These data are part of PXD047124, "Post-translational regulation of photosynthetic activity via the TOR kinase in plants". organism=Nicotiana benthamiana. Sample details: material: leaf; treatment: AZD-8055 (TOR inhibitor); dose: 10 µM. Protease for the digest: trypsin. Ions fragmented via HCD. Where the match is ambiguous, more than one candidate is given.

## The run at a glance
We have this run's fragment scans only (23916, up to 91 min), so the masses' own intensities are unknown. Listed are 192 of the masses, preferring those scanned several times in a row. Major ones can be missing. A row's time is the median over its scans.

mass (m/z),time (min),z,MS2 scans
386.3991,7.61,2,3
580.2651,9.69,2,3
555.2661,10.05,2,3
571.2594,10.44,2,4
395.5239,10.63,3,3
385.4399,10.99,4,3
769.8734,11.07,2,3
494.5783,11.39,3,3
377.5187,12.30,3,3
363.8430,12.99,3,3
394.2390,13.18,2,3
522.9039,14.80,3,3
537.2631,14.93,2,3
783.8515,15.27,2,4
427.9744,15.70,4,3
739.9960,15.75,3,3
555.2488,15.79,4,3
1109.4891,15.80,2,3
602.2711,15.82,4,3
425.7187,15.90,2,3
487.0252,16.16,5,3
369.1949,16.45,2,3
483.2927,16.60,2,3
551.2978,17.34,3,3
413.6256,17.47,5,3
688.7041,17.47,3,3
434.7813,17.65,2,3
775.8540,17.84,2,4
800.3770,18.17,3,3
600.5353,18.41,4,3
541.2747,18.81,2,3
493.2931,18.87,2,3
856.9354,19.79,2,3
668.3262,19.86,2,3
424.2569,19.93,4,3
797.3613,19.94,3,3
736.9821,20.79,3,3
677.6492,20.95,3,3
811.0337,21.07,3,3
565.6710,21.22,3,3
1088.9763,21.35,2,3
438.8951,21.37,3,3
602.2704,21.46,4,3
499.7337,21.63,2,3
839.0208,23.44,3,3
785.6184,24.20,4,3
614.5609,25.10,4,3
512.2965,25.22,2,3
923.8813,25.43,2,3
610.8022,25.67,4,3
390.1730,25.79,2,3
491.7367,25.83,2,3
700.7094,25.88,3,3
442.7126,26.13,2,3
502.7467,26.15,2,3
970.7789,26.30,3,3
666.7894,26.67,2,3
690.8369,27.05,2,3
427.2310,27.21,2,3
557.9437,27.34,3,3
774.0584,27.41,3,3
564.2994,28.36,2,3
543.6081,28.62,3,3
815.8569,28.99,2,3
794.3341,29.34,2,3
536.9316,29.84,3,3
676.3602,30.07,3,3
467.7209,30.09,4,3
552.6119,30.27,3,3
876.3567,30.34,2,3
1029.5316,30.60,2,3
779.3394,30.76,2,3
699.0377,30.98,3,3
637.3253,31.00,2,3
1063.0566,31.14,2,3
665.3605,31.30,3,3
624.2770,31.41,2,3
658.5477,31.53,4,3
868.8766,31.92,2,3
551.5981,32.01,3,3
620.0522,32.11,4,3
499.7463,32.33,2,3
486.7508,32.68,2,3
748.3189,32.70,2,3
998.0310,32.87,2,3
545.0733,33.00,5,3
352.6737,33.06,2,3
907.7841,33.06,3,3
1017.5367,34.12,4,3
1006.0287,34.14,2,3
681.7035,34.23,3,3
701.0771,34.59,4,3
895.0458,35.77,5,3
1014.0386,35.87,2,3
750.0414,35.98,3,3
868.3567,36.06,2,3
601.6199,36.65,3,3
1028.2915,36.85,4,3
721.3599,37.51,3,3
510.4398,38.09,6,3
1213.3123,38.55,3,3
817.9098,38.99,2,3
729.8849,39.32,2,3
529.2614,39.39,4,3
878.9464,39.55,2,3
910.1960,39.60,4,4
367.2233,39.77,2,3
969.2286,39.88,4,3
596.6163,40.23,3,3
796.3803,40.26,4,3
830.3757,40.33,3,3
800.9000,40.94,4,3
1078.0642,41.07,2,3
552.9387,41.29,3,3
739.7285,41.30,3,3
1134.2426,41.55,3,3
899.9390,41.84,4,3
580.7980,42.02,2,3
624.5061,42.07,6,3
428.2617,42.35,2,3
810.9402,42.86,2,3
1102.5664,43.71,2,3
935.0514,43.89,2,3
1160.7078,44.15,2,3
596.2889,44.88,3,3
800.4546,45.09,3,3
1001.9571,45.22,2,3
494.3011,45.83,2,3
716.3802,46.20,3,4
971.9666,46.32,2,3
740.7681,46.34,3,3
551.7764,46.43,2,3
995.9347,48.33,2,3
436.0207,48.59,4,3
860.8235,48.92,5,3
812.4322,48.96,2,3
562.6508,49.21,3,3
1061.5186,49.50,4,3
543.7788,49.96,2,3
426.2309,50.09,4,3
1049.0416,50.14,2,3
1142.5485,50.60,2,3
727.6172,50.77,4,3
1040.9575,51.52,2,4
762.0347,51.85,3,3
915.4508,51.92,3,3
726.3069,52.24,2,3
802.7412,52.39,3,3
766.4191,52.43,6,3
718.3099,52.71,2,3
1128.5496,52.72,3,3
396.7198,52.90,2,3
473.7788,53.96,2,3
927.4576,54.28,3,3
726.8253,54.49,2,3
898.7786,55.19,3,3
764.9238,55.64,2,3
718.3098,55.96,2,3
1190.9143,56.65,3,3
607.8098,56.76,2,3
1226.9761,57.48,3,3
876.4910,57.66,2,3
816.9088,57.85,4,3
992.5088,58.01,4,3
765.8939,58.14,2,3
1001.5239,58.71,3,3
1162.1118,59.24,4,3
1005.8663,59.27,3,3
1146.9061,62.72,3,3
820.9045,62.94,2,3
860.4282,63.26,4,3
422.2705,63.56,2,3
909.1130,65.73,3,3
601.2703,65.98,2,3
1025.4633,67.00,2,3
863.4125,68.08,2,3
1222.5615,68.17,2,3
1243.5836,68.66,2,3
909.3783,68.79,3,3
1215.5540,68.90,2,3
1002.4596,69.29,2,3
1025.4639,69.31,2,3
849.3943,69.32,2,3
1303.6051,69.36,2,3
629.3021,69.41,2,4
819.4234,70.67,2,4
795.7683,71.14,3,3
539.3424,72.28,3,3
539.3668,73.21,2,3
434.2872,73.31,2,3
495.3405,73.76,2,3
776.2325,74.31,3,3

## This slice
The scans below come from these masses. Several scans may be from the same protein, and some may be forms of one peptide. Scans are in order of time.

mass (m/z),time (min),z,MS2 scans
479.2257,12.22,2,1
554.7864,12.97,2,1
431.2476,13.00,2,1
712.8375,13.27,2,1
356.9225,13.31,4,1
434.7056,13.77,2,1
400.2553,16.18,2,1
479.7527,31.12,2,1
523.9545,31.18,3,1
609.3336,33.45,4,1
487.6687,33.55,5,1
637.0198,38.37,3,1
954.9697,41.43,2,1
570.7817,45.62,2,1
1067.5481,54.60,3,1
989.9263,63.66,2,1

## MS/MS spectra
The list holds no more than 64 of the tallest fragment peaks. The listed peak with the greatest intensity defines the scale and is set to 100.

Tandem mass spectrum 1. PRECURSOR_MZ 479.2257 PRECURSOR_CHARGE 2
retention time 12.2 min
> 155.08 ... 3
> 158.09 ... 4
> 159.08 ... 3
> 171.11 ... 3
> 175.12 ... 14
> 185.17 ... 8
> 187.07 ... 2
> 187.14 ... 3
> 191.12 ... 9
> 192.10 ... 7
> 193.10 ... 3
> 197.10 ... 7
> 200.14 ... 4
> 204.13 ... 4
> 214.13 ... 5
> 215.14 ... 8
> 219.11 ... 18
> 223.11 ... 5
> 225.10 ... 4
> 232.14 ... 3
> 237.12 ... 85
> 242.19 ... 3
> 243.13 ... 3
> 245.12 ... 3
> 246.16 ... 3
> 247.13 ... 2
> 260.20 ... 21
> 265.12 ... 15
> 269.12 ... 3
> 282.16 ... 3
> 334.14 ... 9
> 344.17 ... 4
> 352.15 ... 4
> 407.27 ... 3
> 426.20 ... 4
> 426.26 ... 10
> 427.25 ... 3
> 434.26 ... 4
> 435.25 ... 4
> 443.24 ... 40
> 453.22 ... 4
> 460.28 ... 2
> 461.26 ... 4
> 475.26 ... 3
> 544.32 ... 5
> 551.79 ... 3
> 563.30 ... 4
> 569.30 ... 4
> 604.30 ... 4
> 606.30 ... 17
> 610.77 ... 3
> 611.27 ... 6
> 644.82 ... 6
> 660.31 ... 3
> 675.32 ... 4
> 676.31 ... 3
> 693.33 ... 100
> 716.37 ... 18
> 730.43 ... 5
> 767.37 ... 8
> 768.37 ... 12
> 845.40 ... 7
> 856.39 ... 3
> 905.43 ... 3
Peak assignments: 175.12 -> y1, 232.14 -> y2, 443.24 -> y4, 606.30 -> y5, 693.33 -> y6, 856.39 -> y7, 265.12 -> b2, 352.15 -> b3, 158.09 -> y1-NH3, 214.13 -> y2-H2O, 675.32 -> y6-H2O, 676.31 -> y6-NH3, 334.14 -> b3-H2O, 237.12 -> a2, 269.12 -> int. PNG
Plausible peptides: {"TYSYPNGR": 0.99}
Source protein: 18 kDa Sin3-associated polypeptide (LOC107818098, A0A1S4CEE3, Nicotiana tabacum)

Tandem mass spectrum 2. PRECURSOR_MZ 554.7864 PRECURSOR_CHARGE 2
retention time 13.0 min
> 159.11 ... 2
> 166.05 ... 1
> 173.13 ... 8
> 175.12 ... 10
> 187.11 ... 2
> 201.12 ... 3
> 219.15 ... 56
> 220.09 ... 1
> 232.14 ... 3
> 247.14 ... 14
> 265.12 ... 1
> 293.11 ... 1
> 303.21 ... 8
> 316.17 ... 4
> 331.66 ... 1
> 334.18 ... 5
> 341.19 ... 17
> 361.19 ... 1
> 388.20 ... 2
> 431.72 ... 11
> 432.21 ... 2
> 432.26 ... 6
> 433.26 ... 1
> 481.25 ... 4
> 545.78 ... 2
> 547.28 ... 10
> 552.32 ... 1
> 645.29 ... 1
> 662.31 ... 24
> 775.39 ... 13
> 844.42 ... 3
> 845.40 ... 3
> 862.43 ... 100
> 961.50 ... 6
Peak assignments: 175.12 -> y1, 303.21 -> y2, 547.28 -> y4, 662.31 -> y5, 331.66 -> y5++, 775.39 -> y6, 388.20 -> y6++, 862.43 -> y7, 431.72 -> y7++, 961.50 -> y8, 481.25 -> y8++, 247.14 -> b2, 334.18 -> b3, 645.29 -> y5-NH3, 844.42 -> y7-H2O, 845.40 -> y7-NH3, 316.17 -> b3-H2O, 219.15 -> a2, 545.78 -> prec-H2O++, 159.11 -> int. VS-CO, 173.13 -> int. SI-CO, 187.11 -> int. VS, 201.12 -> int. SI
Plausible peptides: {"FVSIDDEKR": 0.99}
Source protein: S-norcoclaurine synthase-like (LOC104229420, A0A1U7WST1, Nicotiana sylvestris)

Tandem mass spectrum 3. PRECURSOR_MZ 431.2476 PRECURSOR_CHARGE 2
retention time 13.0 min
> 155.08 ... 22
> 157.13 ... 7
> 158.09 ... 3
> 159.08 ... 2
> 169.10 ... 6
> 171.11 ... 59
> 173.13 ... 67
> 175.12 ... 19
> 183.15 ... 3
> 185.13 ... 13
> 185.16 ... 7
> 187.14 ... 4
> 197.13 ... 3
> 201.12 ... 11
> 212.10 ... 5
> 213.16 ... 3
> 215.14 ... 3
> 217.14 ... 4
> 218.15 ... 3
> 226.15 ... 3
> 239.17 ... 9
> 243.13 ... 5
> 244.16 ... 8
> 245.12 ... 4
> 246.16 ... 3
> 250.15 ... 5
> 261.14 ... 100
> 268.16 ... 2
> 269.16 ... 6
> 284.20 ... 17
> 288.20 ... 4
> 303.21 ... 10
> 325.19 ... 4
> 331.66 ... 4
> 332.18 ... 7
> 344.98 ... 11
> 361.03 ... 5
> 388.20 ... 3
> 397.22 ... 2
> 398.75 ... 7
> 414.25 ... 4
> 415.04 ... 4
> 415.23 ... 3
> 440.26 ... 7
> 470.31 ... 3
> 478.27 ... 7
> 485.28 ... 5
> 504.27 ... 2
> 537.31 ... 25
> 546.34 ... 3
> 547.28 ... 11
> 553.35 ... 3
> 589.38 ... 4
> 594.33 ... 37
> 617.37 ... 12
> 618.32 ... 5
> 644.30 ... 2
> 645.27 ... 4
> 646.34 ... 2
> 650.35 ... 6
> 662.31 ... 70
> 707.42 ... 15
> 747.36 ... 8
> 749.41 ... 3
Peak assignments: 175.12 -> y1, 246.16 -> y2, 440.26 -> y4, 537.31 -> y5, 269.16 -> y5++, 594.33 -> y6, 707.42 -> y7, 155.08 -> b2, 268.16 -> b3, 325.19 -> b4, 158.09 -> y1-NH3, 250.15 -> b3-H2O
Plausible peptides: {"GPLGPPPAR": 0.75}
Source protein: a variant or close relative of 18 kDa Sin3-associated polypeptide (LOC107818098, A0A1S4CEE3, Nicotiana tabacum), if the peptide is right

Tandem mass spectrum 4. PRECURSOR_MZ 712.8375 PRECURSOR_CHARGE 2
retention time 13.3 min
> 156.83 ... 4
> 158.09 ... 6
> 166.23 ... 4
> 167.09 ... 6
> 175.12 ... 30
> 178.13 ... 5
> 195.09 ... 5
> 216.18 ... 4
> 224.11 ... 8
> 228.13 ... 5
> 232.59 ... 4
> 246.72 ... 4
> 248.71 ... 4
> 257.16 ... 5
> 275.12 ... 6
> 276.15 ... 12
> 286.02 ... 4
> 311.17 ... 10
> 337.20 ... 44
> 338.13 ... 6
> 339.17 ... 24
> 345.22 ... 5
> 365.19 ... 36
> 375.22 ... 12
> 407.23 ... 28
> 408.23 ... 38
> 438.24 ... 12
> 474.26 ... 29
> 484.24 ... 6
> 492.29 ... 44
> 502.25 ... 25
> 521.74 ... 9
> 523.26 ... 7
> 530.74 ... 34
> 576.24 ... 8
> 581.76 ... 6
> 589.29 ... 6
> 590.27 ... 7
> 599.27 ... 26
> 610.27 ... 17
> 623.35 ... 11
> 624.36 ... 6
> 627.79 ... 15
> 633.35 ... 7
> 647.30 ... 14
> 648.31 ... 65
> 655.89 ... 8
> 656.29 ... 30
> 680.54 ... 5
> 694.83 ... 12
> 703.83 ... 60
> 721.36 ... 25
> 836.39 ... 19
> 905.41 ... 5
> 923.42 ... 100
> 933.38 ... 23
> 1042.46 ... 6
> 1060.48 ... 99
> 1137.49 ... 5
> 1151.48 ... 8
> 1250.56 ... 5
Peak assignments: 175.12 -> y1, 345.22 -> y3, 492.29 -> y4, 721.36 -> y6, 836.39 -> y7, 923.42 -> y8, 1060.48 -> y9, 530.74 -> y9++, 599.27 -> y10++, 627.79 -> y11++, 656.29 -> y12++, 228.13 -> b3, 365.19 -> b4, 502.25 -> b5, 589.29 -> b6, 933.38 -> b9, 1151.48 -> b11, 576.24 -> b11++, 1250.56 -> b12, 158.09 -> y1-NH3, 257.16 -> y2-NH3, 905.41 -> y8-H2O, 1042.46 -> y9-H2O, 521.74 -> y9-H2O++, 590.27 -> y10-H2O++, 647.30 -> y12-H2O++, 484.24 -> b5-H2O, 337.20 -> a4, 474.26 -> a5, 703.83 -> prec-H2O++, 167.09 -> int. GH-CO, 195.09 -> int. GH, 275.12 -> int. HH
Plausible peptides: {"IGGHHSDNDFAVR": 0.99}
Source protein: 18 kDa Sin3-associated polypeptide (LOC107818098, A0A1S4CEE3, Nicotiana tabacum)

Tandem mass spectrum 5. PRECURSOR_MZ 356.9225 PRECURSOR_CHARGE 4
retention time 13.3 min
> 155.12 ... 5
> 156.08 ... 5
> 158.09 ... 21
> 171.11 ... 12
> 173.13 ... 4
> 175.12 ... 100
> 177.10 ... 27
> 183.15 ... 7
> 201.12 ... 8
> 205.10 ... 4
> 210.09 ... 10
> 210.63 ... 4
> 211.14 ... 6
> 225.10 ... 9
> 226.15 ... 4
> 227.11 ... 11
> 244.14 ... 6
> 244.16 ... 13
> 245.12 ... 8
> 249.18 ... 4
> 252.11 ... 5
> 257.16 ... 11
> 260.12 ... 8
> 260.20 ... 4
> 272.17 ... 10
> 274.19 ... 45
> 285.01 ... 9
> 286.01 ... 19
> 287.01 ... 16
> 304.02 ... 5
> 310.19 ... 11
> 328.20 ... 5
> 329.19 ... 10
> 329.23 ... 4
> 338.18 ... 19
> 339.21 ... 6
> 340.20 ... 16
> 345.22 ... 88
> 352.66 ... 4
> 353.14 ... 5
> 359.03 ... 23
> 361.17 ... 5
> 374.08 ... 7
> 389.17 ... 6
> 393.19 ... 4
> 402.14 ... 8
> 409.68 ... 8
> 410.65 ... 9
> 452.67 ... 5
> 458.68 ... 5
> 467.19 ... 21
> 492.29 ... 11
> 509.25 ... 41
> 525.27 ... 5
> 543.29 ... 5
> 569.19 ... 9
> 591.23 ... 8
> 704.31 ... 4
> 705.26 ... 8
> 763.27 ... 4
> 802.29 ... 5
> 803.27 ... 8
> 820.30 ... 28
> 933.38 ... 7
The same neutral mass as scan 4, in a different charge state and at about the same time. The peaks in common include that scan's b9, y1, y3 and y4.
Peak assignments: 175.12 -> y1, 274.19 -> y2, 345.22 -> y3, 492.29 -> y4, 171.11 -> b2, 704.31 -> b7, 352.66 -> b7++, 409.68 -> b8++, 933.38 -> b9, 467.19 -> b9++, 158.09 -> y1-NH3, 257.16 -> y2-NH3, 328.20 -> y3-NH3, 458.68 -> b9-NH3++, 225.10 -> int. HS, 252.11 -> int. GGH, 389.17 -> int. GGHH
Plausible peptides: {"IGGHHSDNDFAVR": 0.99}
Source protein: 18 kDa Sin3-associated polypeptide (LOC107818098, A0A1S4CEE3, Nicotiana tabacum)

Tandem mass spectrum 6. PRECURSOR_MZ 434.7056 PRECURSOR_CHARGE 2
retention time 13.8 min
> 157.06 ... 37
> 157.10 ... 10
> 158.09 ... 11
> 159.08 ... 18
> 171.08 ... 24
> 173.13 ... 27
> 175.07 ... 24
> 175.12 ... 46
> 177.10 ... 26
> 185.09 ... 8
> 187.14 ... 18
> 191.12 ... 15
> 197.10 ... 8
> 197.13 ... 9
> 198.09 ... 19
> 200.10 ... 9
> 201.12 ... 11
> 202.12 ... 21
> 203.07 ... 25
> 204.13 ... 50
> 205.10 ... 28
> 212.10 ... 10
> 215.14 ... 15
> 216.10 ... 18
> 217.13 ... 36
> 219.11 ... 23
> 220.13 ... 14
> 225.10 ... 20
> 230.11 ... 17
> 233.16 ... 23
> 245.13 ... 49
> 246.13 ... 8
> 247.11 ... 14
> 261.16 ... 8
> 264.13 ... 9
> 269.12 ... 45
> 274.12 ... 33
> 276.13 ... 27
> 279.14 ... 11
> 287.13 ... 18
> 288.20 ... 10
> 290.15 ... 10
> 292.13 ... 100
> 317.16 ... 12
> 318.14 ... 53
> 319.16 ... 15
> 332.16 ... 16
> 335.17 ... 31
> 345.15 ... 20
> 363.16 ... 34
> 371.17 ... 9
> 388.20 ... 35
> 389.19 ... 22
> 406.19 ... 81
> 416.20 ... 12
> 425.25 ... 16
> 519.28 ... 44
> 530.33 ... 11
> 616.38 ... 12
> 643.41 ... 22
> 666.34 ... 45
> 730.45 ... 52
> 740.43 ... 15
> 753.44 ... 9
Peak assignments: 204.13 -> y2, 319.16 -> y3, 406.19 -> y4, 519.28 -> y5, 666.34 -> y6, 203.07 -> b2, 175.07 -> a2
Plausible peptides: {"SDFISDGK": 0.99}
Source protein: ATP-dependent (S)-NAD(P)H-hydrate dehydratase isoform X1 (LOC107801700, A0AC58SKW5, Nicotiana tabacum)

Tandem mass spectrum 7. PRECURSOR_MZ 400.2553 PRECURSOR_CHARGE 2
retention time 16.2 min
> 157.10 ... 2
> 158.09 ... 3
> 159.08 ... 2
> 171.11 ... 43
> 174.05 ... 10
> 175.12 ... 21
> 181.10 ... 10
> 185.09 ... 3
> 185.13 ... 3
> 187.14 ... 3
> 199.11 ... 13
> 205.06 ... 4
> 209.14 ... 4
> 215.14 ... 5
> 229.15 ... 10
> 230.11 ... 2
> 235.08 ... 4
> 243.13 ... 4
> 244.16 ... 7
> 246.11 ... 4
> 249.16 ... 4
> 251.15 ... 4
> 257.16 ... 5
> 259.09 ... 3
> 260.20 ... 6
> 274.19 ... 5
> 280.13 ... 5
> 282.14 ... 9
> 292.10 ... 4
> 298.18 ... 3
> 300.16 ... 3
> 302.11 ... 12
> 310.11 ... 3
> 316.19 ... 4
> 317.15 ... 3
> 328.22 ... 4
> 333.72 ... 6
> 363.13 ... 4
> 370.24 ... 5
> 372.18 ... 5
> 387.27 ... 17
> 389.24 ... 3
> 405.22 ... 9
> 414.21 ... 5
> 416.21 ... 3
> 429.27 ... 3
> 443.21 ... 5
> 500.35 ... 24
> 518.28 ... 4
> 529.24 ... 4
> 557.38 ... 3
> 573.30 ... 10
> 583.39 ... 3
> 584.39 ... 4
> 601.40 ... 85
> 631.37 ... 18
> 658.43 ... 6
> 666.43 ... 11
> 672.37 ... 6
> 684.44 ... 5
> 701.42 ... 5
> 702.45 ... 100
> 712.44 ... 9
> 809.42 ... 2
Peak assignments: 175.12 -> y1, 274.19 -> y2, 387.27 -> y3, 500.35 -> y4, 601.40 -> y5, 702.45 -> y6, 199.11 -> b2, 300.16 -> b3, 158.09 -> y1-NH3, 257.16 -> y2-NH3, 370.24 -> y3-NH3, 583.39 -> y5-H2O, 684.44 -> y6-H2O, 181.10 -> b2-H2O, 282.14 -> b3-H2O, 171.11 -> a2, 187.14 -> int. TL-CO, 215.14 -> int. TL, 298.18 -> int. TTL-H2O, 316.19 -> int. TTL, 328.22 -> int. TLL, 429.27 -> int. TTLL
Plausible peptides: {"PTTLLVR": 0.99}
Source protein: Serine/arginine-rich SC35-like splicing factor SCL30A (LOC104238643, A0A1U7XKE7, Nicotiana sylvestris)

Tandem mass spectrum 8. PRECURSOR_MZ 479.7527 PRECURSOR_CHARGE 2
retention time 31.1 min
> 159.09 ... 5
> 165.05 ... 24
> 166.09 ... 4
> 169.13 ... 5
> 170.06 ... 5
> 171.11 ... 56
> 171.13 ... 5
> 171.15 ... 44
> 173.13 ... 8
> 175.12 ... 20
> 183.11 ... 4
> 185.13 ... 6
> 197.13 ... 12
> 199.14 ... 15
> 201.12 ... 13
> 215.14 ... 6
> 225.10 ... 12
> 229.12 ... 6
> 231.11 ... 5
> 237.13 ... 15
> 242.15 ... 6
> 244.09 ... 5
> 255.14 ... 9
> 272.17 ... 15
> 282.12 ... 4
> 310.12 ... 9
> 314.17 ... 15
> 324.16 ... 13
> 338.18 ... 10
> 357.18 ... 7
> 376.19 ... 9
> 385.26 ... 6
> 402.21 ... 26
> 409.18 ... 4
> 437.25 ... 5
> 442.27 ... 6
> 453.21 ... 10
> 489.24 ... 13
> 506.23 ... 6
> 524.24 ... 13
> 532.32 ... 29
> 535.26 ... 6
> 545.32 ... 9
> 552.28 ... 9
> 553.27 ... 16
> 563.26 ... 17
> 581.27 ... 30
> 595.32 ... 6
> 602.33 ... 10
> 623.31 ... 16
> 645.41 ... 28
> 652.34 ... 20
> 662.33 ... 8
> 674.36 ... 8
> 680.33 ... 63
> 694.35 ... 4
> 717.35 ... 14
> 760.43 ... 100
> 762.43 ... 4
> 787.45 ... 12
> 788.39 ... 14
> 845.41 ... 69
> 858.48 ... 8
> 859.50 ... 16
Peak assignments: 166.09 -> y1, 402.21 -> y3, 489.24 -> y4, 602.33 -> y5, 717.35 -> y6, 788.39 -> y7, 845.41 -> y8, 171.11 -> b2, 242.15 -> b3, 357.18 -> b4, 694.35 -> b7, 244.09 -> int. GAD, 324.16 -> int. SHV, 338.18 -> int. LSH, 437.25 -> int. LSHV, 453.21 -> int. DLSH
Plausible peptides: {"IGADLSHVF": 0.99}
Source protein: ATP-dependent (S)-NAD(P)H-hydrate dehydratase isoform X1 (LOC107801700, A0AC58SKW5, Nicotiana tabacum)

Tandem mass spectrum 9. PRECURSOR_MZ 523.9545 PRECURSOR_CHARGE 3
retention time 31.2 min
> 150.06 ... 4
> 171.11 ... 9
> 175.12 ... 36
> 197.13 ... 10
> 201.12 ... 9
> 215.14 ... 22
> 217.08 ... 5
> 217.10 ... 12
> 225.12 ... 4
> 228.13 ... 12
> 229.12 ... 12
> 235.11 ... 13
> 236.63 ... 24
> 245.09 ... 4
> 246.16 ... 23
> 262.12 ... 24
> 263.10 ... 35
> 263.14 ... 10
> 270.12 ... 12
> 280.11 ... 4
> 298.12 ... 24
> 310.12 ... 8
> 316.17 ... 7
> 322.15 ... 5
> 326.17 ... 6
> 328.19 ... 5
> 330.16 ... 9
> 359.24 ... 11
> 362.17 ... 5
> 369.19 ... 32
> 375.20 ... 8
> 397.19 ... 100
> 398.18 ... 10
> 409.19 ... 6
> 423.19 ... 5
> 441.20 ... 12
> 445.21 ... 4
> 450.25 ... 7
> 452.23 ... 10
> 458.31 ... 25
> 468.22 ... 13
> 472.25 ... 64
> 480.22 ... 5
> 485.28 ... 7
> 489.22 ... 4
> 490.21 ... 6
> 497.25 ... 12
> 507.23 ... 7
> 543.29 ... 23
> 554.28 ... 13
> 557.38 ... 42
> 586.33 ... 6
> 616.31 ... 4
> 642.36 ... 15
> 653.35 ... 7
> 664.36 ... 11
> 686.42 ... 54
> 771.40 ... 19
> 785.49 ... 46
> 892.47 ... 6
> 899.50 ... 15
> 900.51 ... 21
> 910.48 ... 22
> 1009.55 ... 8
Peak assignments: 175.12 -> y1, 246.16 -> y2, 375.20 -> y3, 472.25 -> y4, 236.63 -> y4++, 543.29 -> y5, 642.36 -> y6, 771.40 -> y7, 450.25 -> y8++, 664.36 -> y12++, 263.14 -> y5-H2O++, 225.12 -> b2-H2O, 326.17 -> b3-H2O, 441.20 -> b4-H2O, 554.28 -> b5-H2O, 653.35 -> b6-H2O, 910.48 -> b8-H2O, 1009.55 -> b9-H2O, 215.14 -> a2, 328.19 -> int. DLV, 330.16 -> int. LTD
Plausible peptides: {"ELTDLVKEVAPEAR": 0.99}
Source protein: 18 kDa Sin3-associated polypeptide (LOC107818098, A0A1S4CEE3, Nicotiana tabacum)

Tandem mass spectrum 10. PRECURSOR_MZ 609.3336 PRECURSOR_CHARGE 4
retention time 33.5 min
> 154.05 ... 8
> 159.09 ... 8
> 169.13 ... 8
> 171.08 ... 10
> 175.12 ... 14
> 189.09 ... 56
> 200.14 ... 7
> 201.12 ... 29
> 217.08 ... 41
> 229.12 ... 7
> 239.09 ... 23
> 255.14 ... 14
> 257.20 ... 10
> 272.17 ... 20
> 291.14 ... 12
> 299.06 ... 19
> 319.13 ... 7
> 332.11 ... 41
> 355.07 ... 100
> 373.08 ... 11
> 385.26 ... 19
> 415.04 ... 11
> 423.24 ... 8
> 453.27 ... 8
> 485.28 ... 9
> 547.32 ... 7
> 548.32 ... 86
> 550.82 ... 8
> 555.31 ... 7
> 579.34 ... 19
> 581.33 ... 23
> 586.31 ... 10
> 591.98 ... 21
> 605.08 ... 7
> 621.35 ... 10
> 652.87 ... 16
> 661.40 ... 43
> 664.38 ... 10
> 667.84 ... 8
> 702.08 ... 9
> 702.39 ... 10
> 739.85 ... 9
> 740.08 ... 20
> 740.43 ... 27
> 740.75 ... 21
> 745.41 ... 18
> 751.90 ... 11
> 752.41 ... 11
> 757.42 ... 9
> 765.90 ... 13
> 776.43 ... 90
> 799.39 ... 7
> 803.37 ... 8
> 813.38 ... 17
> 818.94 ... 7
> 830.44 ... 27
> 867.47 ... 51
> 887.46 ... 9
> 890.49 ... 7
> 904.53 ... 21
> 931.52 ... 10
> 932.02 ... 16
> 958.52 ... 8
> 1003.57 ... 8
Peak assignments: 175.12 -> y1, 272.17 -> y2, 385.26 -> y3, 548.32 -> y4, 661.40 -> y5, 776.43 -> y6, 904.53 -> y7, 550.82 -> y9++, 579.34 -> y10++, 652.87 -> y11++, 745.41 -> y13++, 818.94 -> y14++, 867.47 -> y15++, 931.52 -> y16++, 621.35 -> y16+++, 740.08 -> y19+++, 555.31 -> y19++++, 217.08 -> b2, 332.11 -> b3, 667.84 -> b12++, 765.90 -> b14++, 887.46 -> b16++, 591.98 -> b16+++, 255.14 -> y2-NH3, 189.09 -> a2, 605.08 -> prec-NH3++++, 201.12 -> int. DL-CO, 229.12 -> int. DL, 257.20 -> int. KK, 932.02 -> y16++ 13C
Plausible peptides: {"SEDLKKPFGQFGPVKDIYLPR": 0.99}
Source protein: Serine/arginine-rich SC35-like splicing factor SCL30A (LOC104238643, A0A1U7XKE7, Nicotiana sylvestris)

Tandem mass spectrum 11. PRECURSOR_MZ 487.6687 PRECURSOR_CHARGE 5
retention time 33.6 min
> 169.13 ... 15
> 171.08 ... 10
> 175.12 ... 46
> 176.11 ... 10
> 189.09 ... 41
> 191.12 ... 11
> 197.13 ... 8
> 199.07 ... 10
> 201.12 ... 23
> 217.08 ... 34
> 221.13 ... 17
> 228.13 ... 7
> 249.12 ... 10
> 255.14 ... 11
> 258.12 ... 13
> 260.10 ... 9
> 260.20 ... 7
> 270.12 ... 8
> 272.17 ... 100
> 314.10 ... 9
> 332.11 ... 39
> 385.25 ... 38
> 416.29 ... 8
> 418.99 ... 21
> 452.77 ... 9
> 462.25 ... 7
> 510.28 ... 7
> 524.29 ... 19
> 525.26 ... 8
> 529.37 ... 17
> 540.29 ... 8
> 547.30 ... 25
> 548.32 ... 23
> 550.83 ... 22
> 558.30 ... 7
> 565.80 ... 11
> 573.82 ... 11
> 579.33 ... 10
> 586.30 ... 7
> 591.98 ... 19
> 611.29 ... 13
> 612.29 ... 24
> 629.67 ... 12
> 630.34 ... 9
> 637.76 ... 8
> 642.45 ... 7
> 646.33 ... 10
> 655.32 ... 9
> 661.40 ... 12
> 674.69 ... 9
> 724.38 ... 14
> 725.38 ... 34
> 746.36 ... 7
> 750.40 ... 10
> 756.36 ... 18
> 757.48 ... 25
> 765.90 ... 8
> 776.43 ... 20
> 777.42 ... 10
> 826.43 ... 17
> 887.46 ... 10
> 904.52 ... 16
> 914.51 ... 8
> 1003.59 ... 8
Same neutral mass as scan 10, at another charge and at about the same time. The peaks in common include scan 10's y2, y3, y4, y5, y6, y7, y9++ and y10++.
Peak assignments: 175.12 -> y1, 272.17 -> y2, 385.25 -> y3, 548.32 -> y4, 661.40 -> y5, 776.43 -> y6, 904.52 -> y7, 452.77 -> y7++, 1003.59 -> y8, 550.83 -> y9++, 579.33 -> y10++, 217.08 -> b2, 332.11 -> b3, 565.80 -> b10++, 765.90 -> b14++, 887.46 -> b16++, 591.98 -> b16+++, 629.67 -> b17+++, 255.14 -> y2-NH3, 199.07 -> b2-H2O, 314.10 -> b3-H2O, 189.09 -> a2, 169.13 -> int. PV-CO, 197.13 -> int. PV
Plausible peptides: {"SEDLKKPFGQFGPVKDIYLPR": 0.99}
Source protein: Serine/arginine-rich SC35-like splicing factor SCL30A (LOC104238643, A0A1U7XKE7, Nicotiana sylvestris)

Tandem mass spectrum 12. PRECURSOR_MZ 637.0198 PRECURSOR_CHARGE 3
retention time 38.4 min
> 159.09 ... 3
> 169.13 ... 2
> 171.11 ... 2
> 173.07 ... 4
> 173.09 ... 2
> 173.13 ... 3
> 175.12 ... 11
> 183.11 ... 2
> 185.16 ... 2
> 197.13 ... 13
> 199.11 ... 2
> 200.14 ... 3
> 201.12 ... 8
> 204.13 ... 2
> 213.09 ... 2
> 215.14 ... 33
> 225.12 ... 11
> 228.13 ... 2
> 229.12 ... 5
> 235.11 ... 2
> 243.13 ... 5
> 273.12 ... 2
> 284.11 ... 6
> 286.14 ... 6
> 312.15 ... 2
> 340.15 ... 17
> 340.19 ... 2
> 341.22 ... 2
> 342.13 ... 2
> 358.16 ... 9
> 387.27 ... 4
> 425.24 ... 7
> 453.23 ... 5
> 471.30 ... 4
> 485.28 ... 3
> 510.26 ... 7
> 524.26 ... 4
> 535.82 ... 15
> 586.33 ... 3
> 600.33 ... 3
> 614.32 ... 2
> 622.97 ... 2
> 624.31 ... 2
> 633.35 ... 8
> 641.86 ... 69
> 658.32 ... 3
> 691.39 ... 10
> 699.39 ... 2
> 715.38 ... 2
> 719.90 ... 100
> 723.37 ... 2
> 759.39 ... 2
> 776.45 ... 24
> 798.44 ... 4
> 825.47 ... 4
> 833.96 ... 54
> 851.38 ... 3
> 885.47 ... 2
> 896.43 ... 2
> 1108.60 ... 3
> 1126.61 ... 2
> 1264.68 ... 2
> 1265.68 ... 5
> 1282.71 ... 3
Peak assignments: 175.12 -> y1, 387.27 -> y3, 471.30 -> y8++, 535.82 -> y9++, 1282.71 -> y11, 641.86 -> y11++, 691.39 -> y12++, 719.90 -> y13++, 776.45 -> y14++, 833.96 -> y15++, 243.13 -> b2, 358.16 -> b3, 1265.68 -> y11-NH3, 633.35 -> y11-NH3++, 225.12 -> b2-H2O, 340.15 -> b3-H2O, 453.23 -> b4-H2O, 510.26 -> b5-H2O, 215.14 -> a2, 169.13 -> int. VP-CO, 171.11 -> int. IG, 197.13 -> int. VP, 201.12 -> int. ID-CO, 213.09 -> int. PD, 229.12 -> int. ID, 286.14 -> int. DIG, 312.15 -> int. VPD, 342.13 -> int. PDE
Plausible peptides: {"EIDIGVPDEVGRLEVLR": 0.99}
Source protein: Cell division cycle protein 48 homolog (LOC104213494, A0A1U7VG59, Nicotiana sylvestris)

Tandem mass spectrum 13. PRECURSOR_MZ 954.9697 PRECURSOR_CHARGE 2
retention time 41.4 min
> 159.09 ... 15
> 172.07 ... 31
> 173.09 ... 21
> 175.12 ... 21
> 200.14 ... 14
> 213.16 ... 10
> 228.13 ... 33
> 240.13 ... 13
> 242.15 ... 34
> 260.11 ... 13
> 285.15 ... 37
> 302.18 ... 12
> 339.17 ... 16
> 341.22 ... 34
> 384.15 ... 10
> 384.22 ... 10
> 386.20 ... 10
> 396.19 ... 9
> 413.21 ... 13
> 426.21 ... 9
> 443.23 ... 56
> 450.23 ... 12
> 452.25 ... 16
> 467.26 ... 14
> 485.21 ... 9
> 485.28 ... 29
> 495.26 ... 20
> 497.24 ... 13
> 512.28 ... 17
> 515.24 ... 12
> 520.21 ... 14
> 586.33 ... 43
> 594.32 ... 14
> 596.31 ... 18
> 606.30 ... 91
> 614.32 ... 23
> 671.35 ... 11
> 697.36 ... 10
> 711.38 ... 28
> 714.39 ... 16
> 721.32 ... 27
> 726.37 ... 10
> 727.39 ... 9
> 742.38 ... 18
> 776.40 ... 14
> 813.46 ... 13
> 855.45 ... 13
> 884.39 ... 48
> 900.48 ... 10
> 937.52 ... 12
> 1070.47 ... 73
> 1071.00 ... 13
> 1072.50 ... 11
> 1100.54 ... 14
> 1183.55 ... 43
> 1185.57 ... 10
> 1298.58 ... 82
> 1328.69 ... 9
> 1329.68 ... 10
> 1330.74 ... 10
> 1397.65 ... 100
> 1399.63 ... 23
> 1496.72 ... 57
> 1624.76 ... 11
Peak assignments: 175.12 -> y1, 443.23 -> y4, 606.30 -> y5, 721.32 -> y6, 884.39 -> y7, 1070.47 -> y8, 1183.55 -> y9, 1298.58 -> y10, 1397.65 -> y11, 1496.72 -> y12, 1624.76 -> y13, 172.07 -> b2, 285.15 -> b3, 413.21 -> b4, 512.28 -> b5, 726.37 -> b7, 426.21 -> y4-NH3, 396.19 -> b4-NH3, 495.26 -> b5-NH3, 594.32 -> b6-NH3, 200.14 -> int. NL-CO, 228.13 -> int. NL, 242.15 -> int. LQ, 341.22 -> int. LQV, 159.09 -> immonium W
Plausible peptides: {"GNLQVVDLWYDYPNGR": 0.99}
Source protein: Uncharacterized protein At4g14100-like isoform X1 (LOC104221490, A0A1U7VWU2, Nicotiana sylvestris)

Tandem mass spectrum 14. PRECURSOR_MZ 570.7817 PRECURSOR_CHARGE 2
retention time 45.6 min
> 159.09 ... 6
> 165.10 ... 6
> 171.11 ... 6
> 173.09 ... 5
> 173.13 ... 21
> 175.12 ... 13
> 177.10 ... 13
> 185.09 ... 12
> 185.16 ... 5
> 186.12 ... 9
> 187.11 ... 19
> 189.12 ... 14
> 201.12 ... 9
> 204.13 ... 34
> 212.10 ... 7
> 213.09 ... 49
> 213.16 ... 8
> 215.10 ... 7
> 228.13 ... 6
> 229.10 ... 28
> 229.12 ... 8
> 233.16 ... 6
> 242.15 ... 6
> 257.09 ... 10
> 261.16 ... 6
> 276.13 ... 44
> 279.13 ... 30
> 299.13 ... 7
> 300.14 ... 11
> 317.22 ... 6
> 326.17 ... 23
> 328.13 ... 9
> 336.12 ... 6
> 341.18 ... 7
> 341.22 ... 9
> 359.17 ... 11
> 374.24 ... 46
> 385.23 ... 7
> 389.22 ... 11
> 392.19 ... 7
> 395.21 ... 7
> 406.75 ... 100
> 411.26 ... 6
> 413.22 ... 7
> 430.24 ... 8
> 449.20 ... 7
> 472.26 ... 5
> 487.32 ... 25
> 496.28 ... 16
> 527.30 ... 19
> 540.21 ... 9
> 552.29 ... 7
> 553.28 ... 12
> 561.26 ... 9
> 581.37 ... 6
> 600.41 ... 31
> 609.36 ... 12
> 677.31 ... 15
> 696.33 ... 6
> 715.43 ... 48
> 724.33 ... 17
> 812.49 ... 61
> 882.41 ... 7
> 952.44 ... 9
Peak assignments: 189.12 -> y2, 276.13 -> b2, 389.22 -> b3, 561.26 -> b5, 724.33 -> b6, 952.44 -> b8, 171.11 -> y2-H2O, 677.31 -> y6-H2O, 696.33 -> a6
Plausible peptides: {"FQIGDYLDVA": 0.75}
Source protein: 18 kDa Sin3-associated polypeptide (LOC107818098, A0A1S4CEE3, Nicotiana tabacum), if the peptide is right

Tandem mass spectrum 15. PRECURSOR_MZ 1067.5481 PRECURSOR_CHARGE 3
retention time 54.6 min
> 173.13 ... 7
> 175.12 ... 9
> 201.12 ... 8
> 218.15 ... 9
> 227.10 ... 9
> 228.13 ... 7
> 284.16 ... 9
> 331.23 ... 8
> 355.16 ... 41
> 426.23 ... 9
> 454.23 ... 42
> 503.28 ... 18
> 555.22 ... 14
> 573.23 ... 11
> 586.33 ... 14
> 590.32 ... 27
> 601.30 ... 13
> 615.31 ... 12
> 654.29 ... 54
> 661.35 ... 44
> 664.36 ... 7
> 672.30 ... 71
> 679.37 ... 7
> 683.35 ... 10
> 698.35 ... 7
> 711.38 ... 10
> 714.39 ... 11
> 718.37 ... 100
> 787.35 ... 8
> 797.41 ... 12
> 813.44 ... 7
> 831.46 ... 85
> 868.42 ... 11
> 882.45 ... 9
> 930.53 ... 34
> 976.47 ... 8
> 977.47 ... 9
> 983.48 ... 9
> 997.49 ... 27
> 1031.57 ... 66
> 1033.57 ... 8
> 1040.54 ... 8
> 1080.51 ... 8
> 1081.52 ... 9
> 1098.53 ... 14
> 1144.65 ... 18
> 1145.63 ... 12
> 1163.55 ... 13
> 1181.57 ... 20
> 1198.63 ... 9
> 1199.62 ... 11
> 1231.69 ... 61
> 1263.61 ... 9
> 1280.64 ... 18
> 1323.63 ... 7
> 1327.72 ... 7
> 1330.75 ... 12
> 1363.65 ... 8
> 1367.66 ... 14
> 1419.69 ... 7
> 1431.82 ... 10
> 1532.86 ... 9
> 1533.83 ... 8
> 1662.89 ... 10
Peak assignments: 218.15 -> y2, 331.23 -> y3, 503.28 -> y5, 590.32 -> y6, 661.35 -> y7, 718.37 -> y8, 831.46 -> y9, 930.53 -> y10, 1031.57 -> y11, 1144.65 -> y12, 1231.69 -> y13, 1330.75 -> y14, 1431.82 -> y15, 1532.86 -> y16, 573.23 -> b5, 672.30 -> b6, 882.45 -> b8, 983.48 -> b9, 201.12 -> y2-NH3, 813.44 -> y9-H2O, 555.22 -> b5-H2O, 654.29 -> b6-H2O, 227.10 -> int. PE, 228.13 -> int. QV, 355.16 -> int. PEQ, 454.23 -> int. PEQV, 664.36 -> int. PEQVPL
Plausible peptides: {"SMPEQVPLTELENAETTVSITVIGASGDLAK": 0.99}
Source protein: Glucose-6-phosphate 1-dehydrogenase (LOC104231008, A0A1U7WQM0, Nicotiana sylvestris)

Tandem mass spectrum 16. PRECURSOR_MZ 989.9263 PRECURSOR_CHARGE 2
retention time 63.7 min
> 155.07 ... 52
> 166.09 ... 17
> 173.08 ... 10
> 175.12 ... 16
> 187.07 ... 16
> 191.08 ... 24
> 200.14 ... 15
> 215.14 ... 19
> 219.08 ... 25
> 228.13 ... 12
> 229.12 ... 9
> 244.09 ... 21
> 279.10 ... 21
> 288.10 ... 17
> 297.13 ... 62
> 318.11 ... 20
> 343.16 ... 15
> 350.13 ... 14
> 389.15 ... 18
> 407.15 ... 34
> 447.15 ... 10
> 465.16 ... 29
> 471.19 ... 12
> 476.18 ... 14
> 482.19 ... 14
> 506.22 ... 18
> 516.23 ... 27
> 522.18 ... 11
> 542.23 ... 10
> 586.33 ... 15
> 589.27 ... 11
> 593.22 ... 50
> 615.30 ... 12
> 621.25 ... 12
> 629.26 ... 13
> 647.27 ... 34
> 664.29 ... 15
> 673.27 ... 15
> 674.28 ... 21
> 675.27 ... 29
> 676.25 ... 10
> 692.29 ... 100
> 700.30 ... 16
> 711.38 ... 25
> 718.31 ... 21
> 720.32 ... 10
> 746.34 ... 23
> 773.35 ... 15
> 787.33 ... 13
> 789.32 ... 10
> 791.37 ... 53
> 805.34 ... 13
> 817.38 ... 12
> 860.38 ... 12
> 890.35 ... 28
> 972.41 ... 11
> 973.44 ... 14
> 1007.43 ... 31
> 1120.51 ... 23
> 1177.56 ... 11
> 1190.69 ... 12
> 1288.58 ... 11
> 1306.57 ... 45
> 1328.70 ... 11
Peak assignments: 166.09 -> y1, 297.13 -> y2, 471.19 -> y4, 542.23 -> y5, 673.27 -> y6, 972.41 -> y9, 187.07 -> b2, 350.13 -> b3, 465.16 -> b4, 593.22 -> b5, 692.29 -> b6, 1007.43 -> b9, 1120.51 -> b10, 1306.57 -> b12, 447.15 -> b4-H2O, 674.28 -> b6-H2O, 675.27 -> b6-NH3, 773.35 -> b7-H2O, 860.38 -> b8-H2O, 1288.58 -> b12-H2O, 664.29 -> a6, 191.08 -> int. SM-CO, 200.14 -> int. QV-CO, 219.08 -> int. SM, 228.13 -> int. QV, 244.09 -> int. DQ, 279.10 -> int. DY, 318.11 -> int. GEM, 343.16 -> int. DQV, 389.15 -> int. GEMA, 407.15 -> int. YDQ, 506.22 -> int. YDQV, 522.18 -> int. DYDQ
Plausible peptides: {"ADYDQVVSEIGEMASSMF": 0.99}
Source protein: H/ACA ribonucleoprotein complex subunit 2 (LOC104244852, A0A1U7Y3F1, Nicotiana sylvestris)

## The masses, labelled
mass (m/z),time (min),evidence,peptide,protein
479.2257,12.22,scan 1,TYSYPNGR,18 kDa Sin3-associated polypeptide (A0A1S4CEE3)
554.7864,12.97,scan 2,FVSIDDEKR,S-norcoclaurine synthase-like (A0A1U7WST1)
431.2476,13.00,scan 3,GPLGPPPAR (uncertain),"a variant or close relative of 18 kDa Sin3-associated polypeptide (A0A1S4CEE3), if the peptide is right"
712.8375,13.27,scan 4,IGGHHSDNDFAVR,18 kDa Sin3-associated polypeptide (A0A1S4CEE3)
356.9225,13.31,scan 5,IGGHHSDNDFAVR,18 kDa Sin3-associated polypeptide (A0A1S4CEE3)
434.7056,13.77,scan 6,SDFISDGK,ATP-dependent (S)-NAD(P)H-hydrate dehydratase isoform X1 (A0AC58SKW5)
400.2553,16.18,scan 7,PTTLLVR,Serine/arginine-rich SC35-like splicing factor SCL30A (A0A1U7XKE7)
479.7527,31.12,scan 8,IGADLSHVF,ATP-dependent (S)-NAD(P)H-hydrate dehydratase isoform X1 (A0AC58SKW5)
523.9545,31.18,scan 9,ELTDLVKEVAPEAR,18 kDa Sin3-associated polypeptide (A0A1S4CEE3)
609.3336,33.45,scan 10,SEDLKKPFGQFGPVKDIYLPR,Serine/arginine-rich SC35-like splicing factor SCL30A (A0A1U7XKE7)
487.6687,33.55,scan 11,SEDLKKPFGQFGPVKDIYLPR,Serine/arginine-rich SC35-like splicing factor SCL30A (A0A1U7XKE7)
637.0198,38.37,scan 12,EIDIGVPDEVGRLEVLR,Cell division cycle protein 48 homolog (A0A1U7VG59)
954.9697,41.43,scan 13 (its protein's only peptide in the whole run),GNLQVVDLWYDYPNGR,Uncharacterized protein At4g14100-like isoform X1 (A0A1U7VWU2) (rests on one peptide)
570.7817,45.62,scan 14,FQIGDYLDVA (uncertain),"18 kDa Sin3-associated polypeptide (A0A1S4CEE3), if the peptide is right"
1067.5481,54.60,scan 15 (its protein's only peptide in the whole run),SMPEQVPLTELENAETTVSITVIGASGDLAK,Glucose-6-phosphate 1-dehydrogenase (A0A1U7WQM0) (rests on one peptide)
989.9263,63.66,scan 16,ADYDQVVSEIGEMASSMF,H/ACA ribonucleoprotein complex subunit 2 (A0A1U7Y3F1)

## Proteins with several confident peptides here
- Scans 1, 4, 5 and 9: 3 peptides of 18 kDa Sin3-associated polypeptide (LOC107818098, A0A1S4CEE3, Nicotiana tabacum). These scans cover residues 50-62, 82-95 and 122-129 of its 156 residues. Scans 3 and 14 may belong here too.
- Scans 6 and 8: 2 peptides of ATP-dependent (S)-NAD(P)H-hydrate dehydratase isoform X1 (LOC107801700, A0AC58SKW5, Nicotiana tabacum). These scans cover residues 101-109 and 264-271 of its 362 residues.
- Scans 7, 10 and 11: 2 peptides of Serine/arginine-rich SC35-like splicing factor SCL30A (LOC104238643, A0A1U7XKE7, Nicotiana sylvestris). These scans cover residues 35-41 and 49-69 of its 279 residues.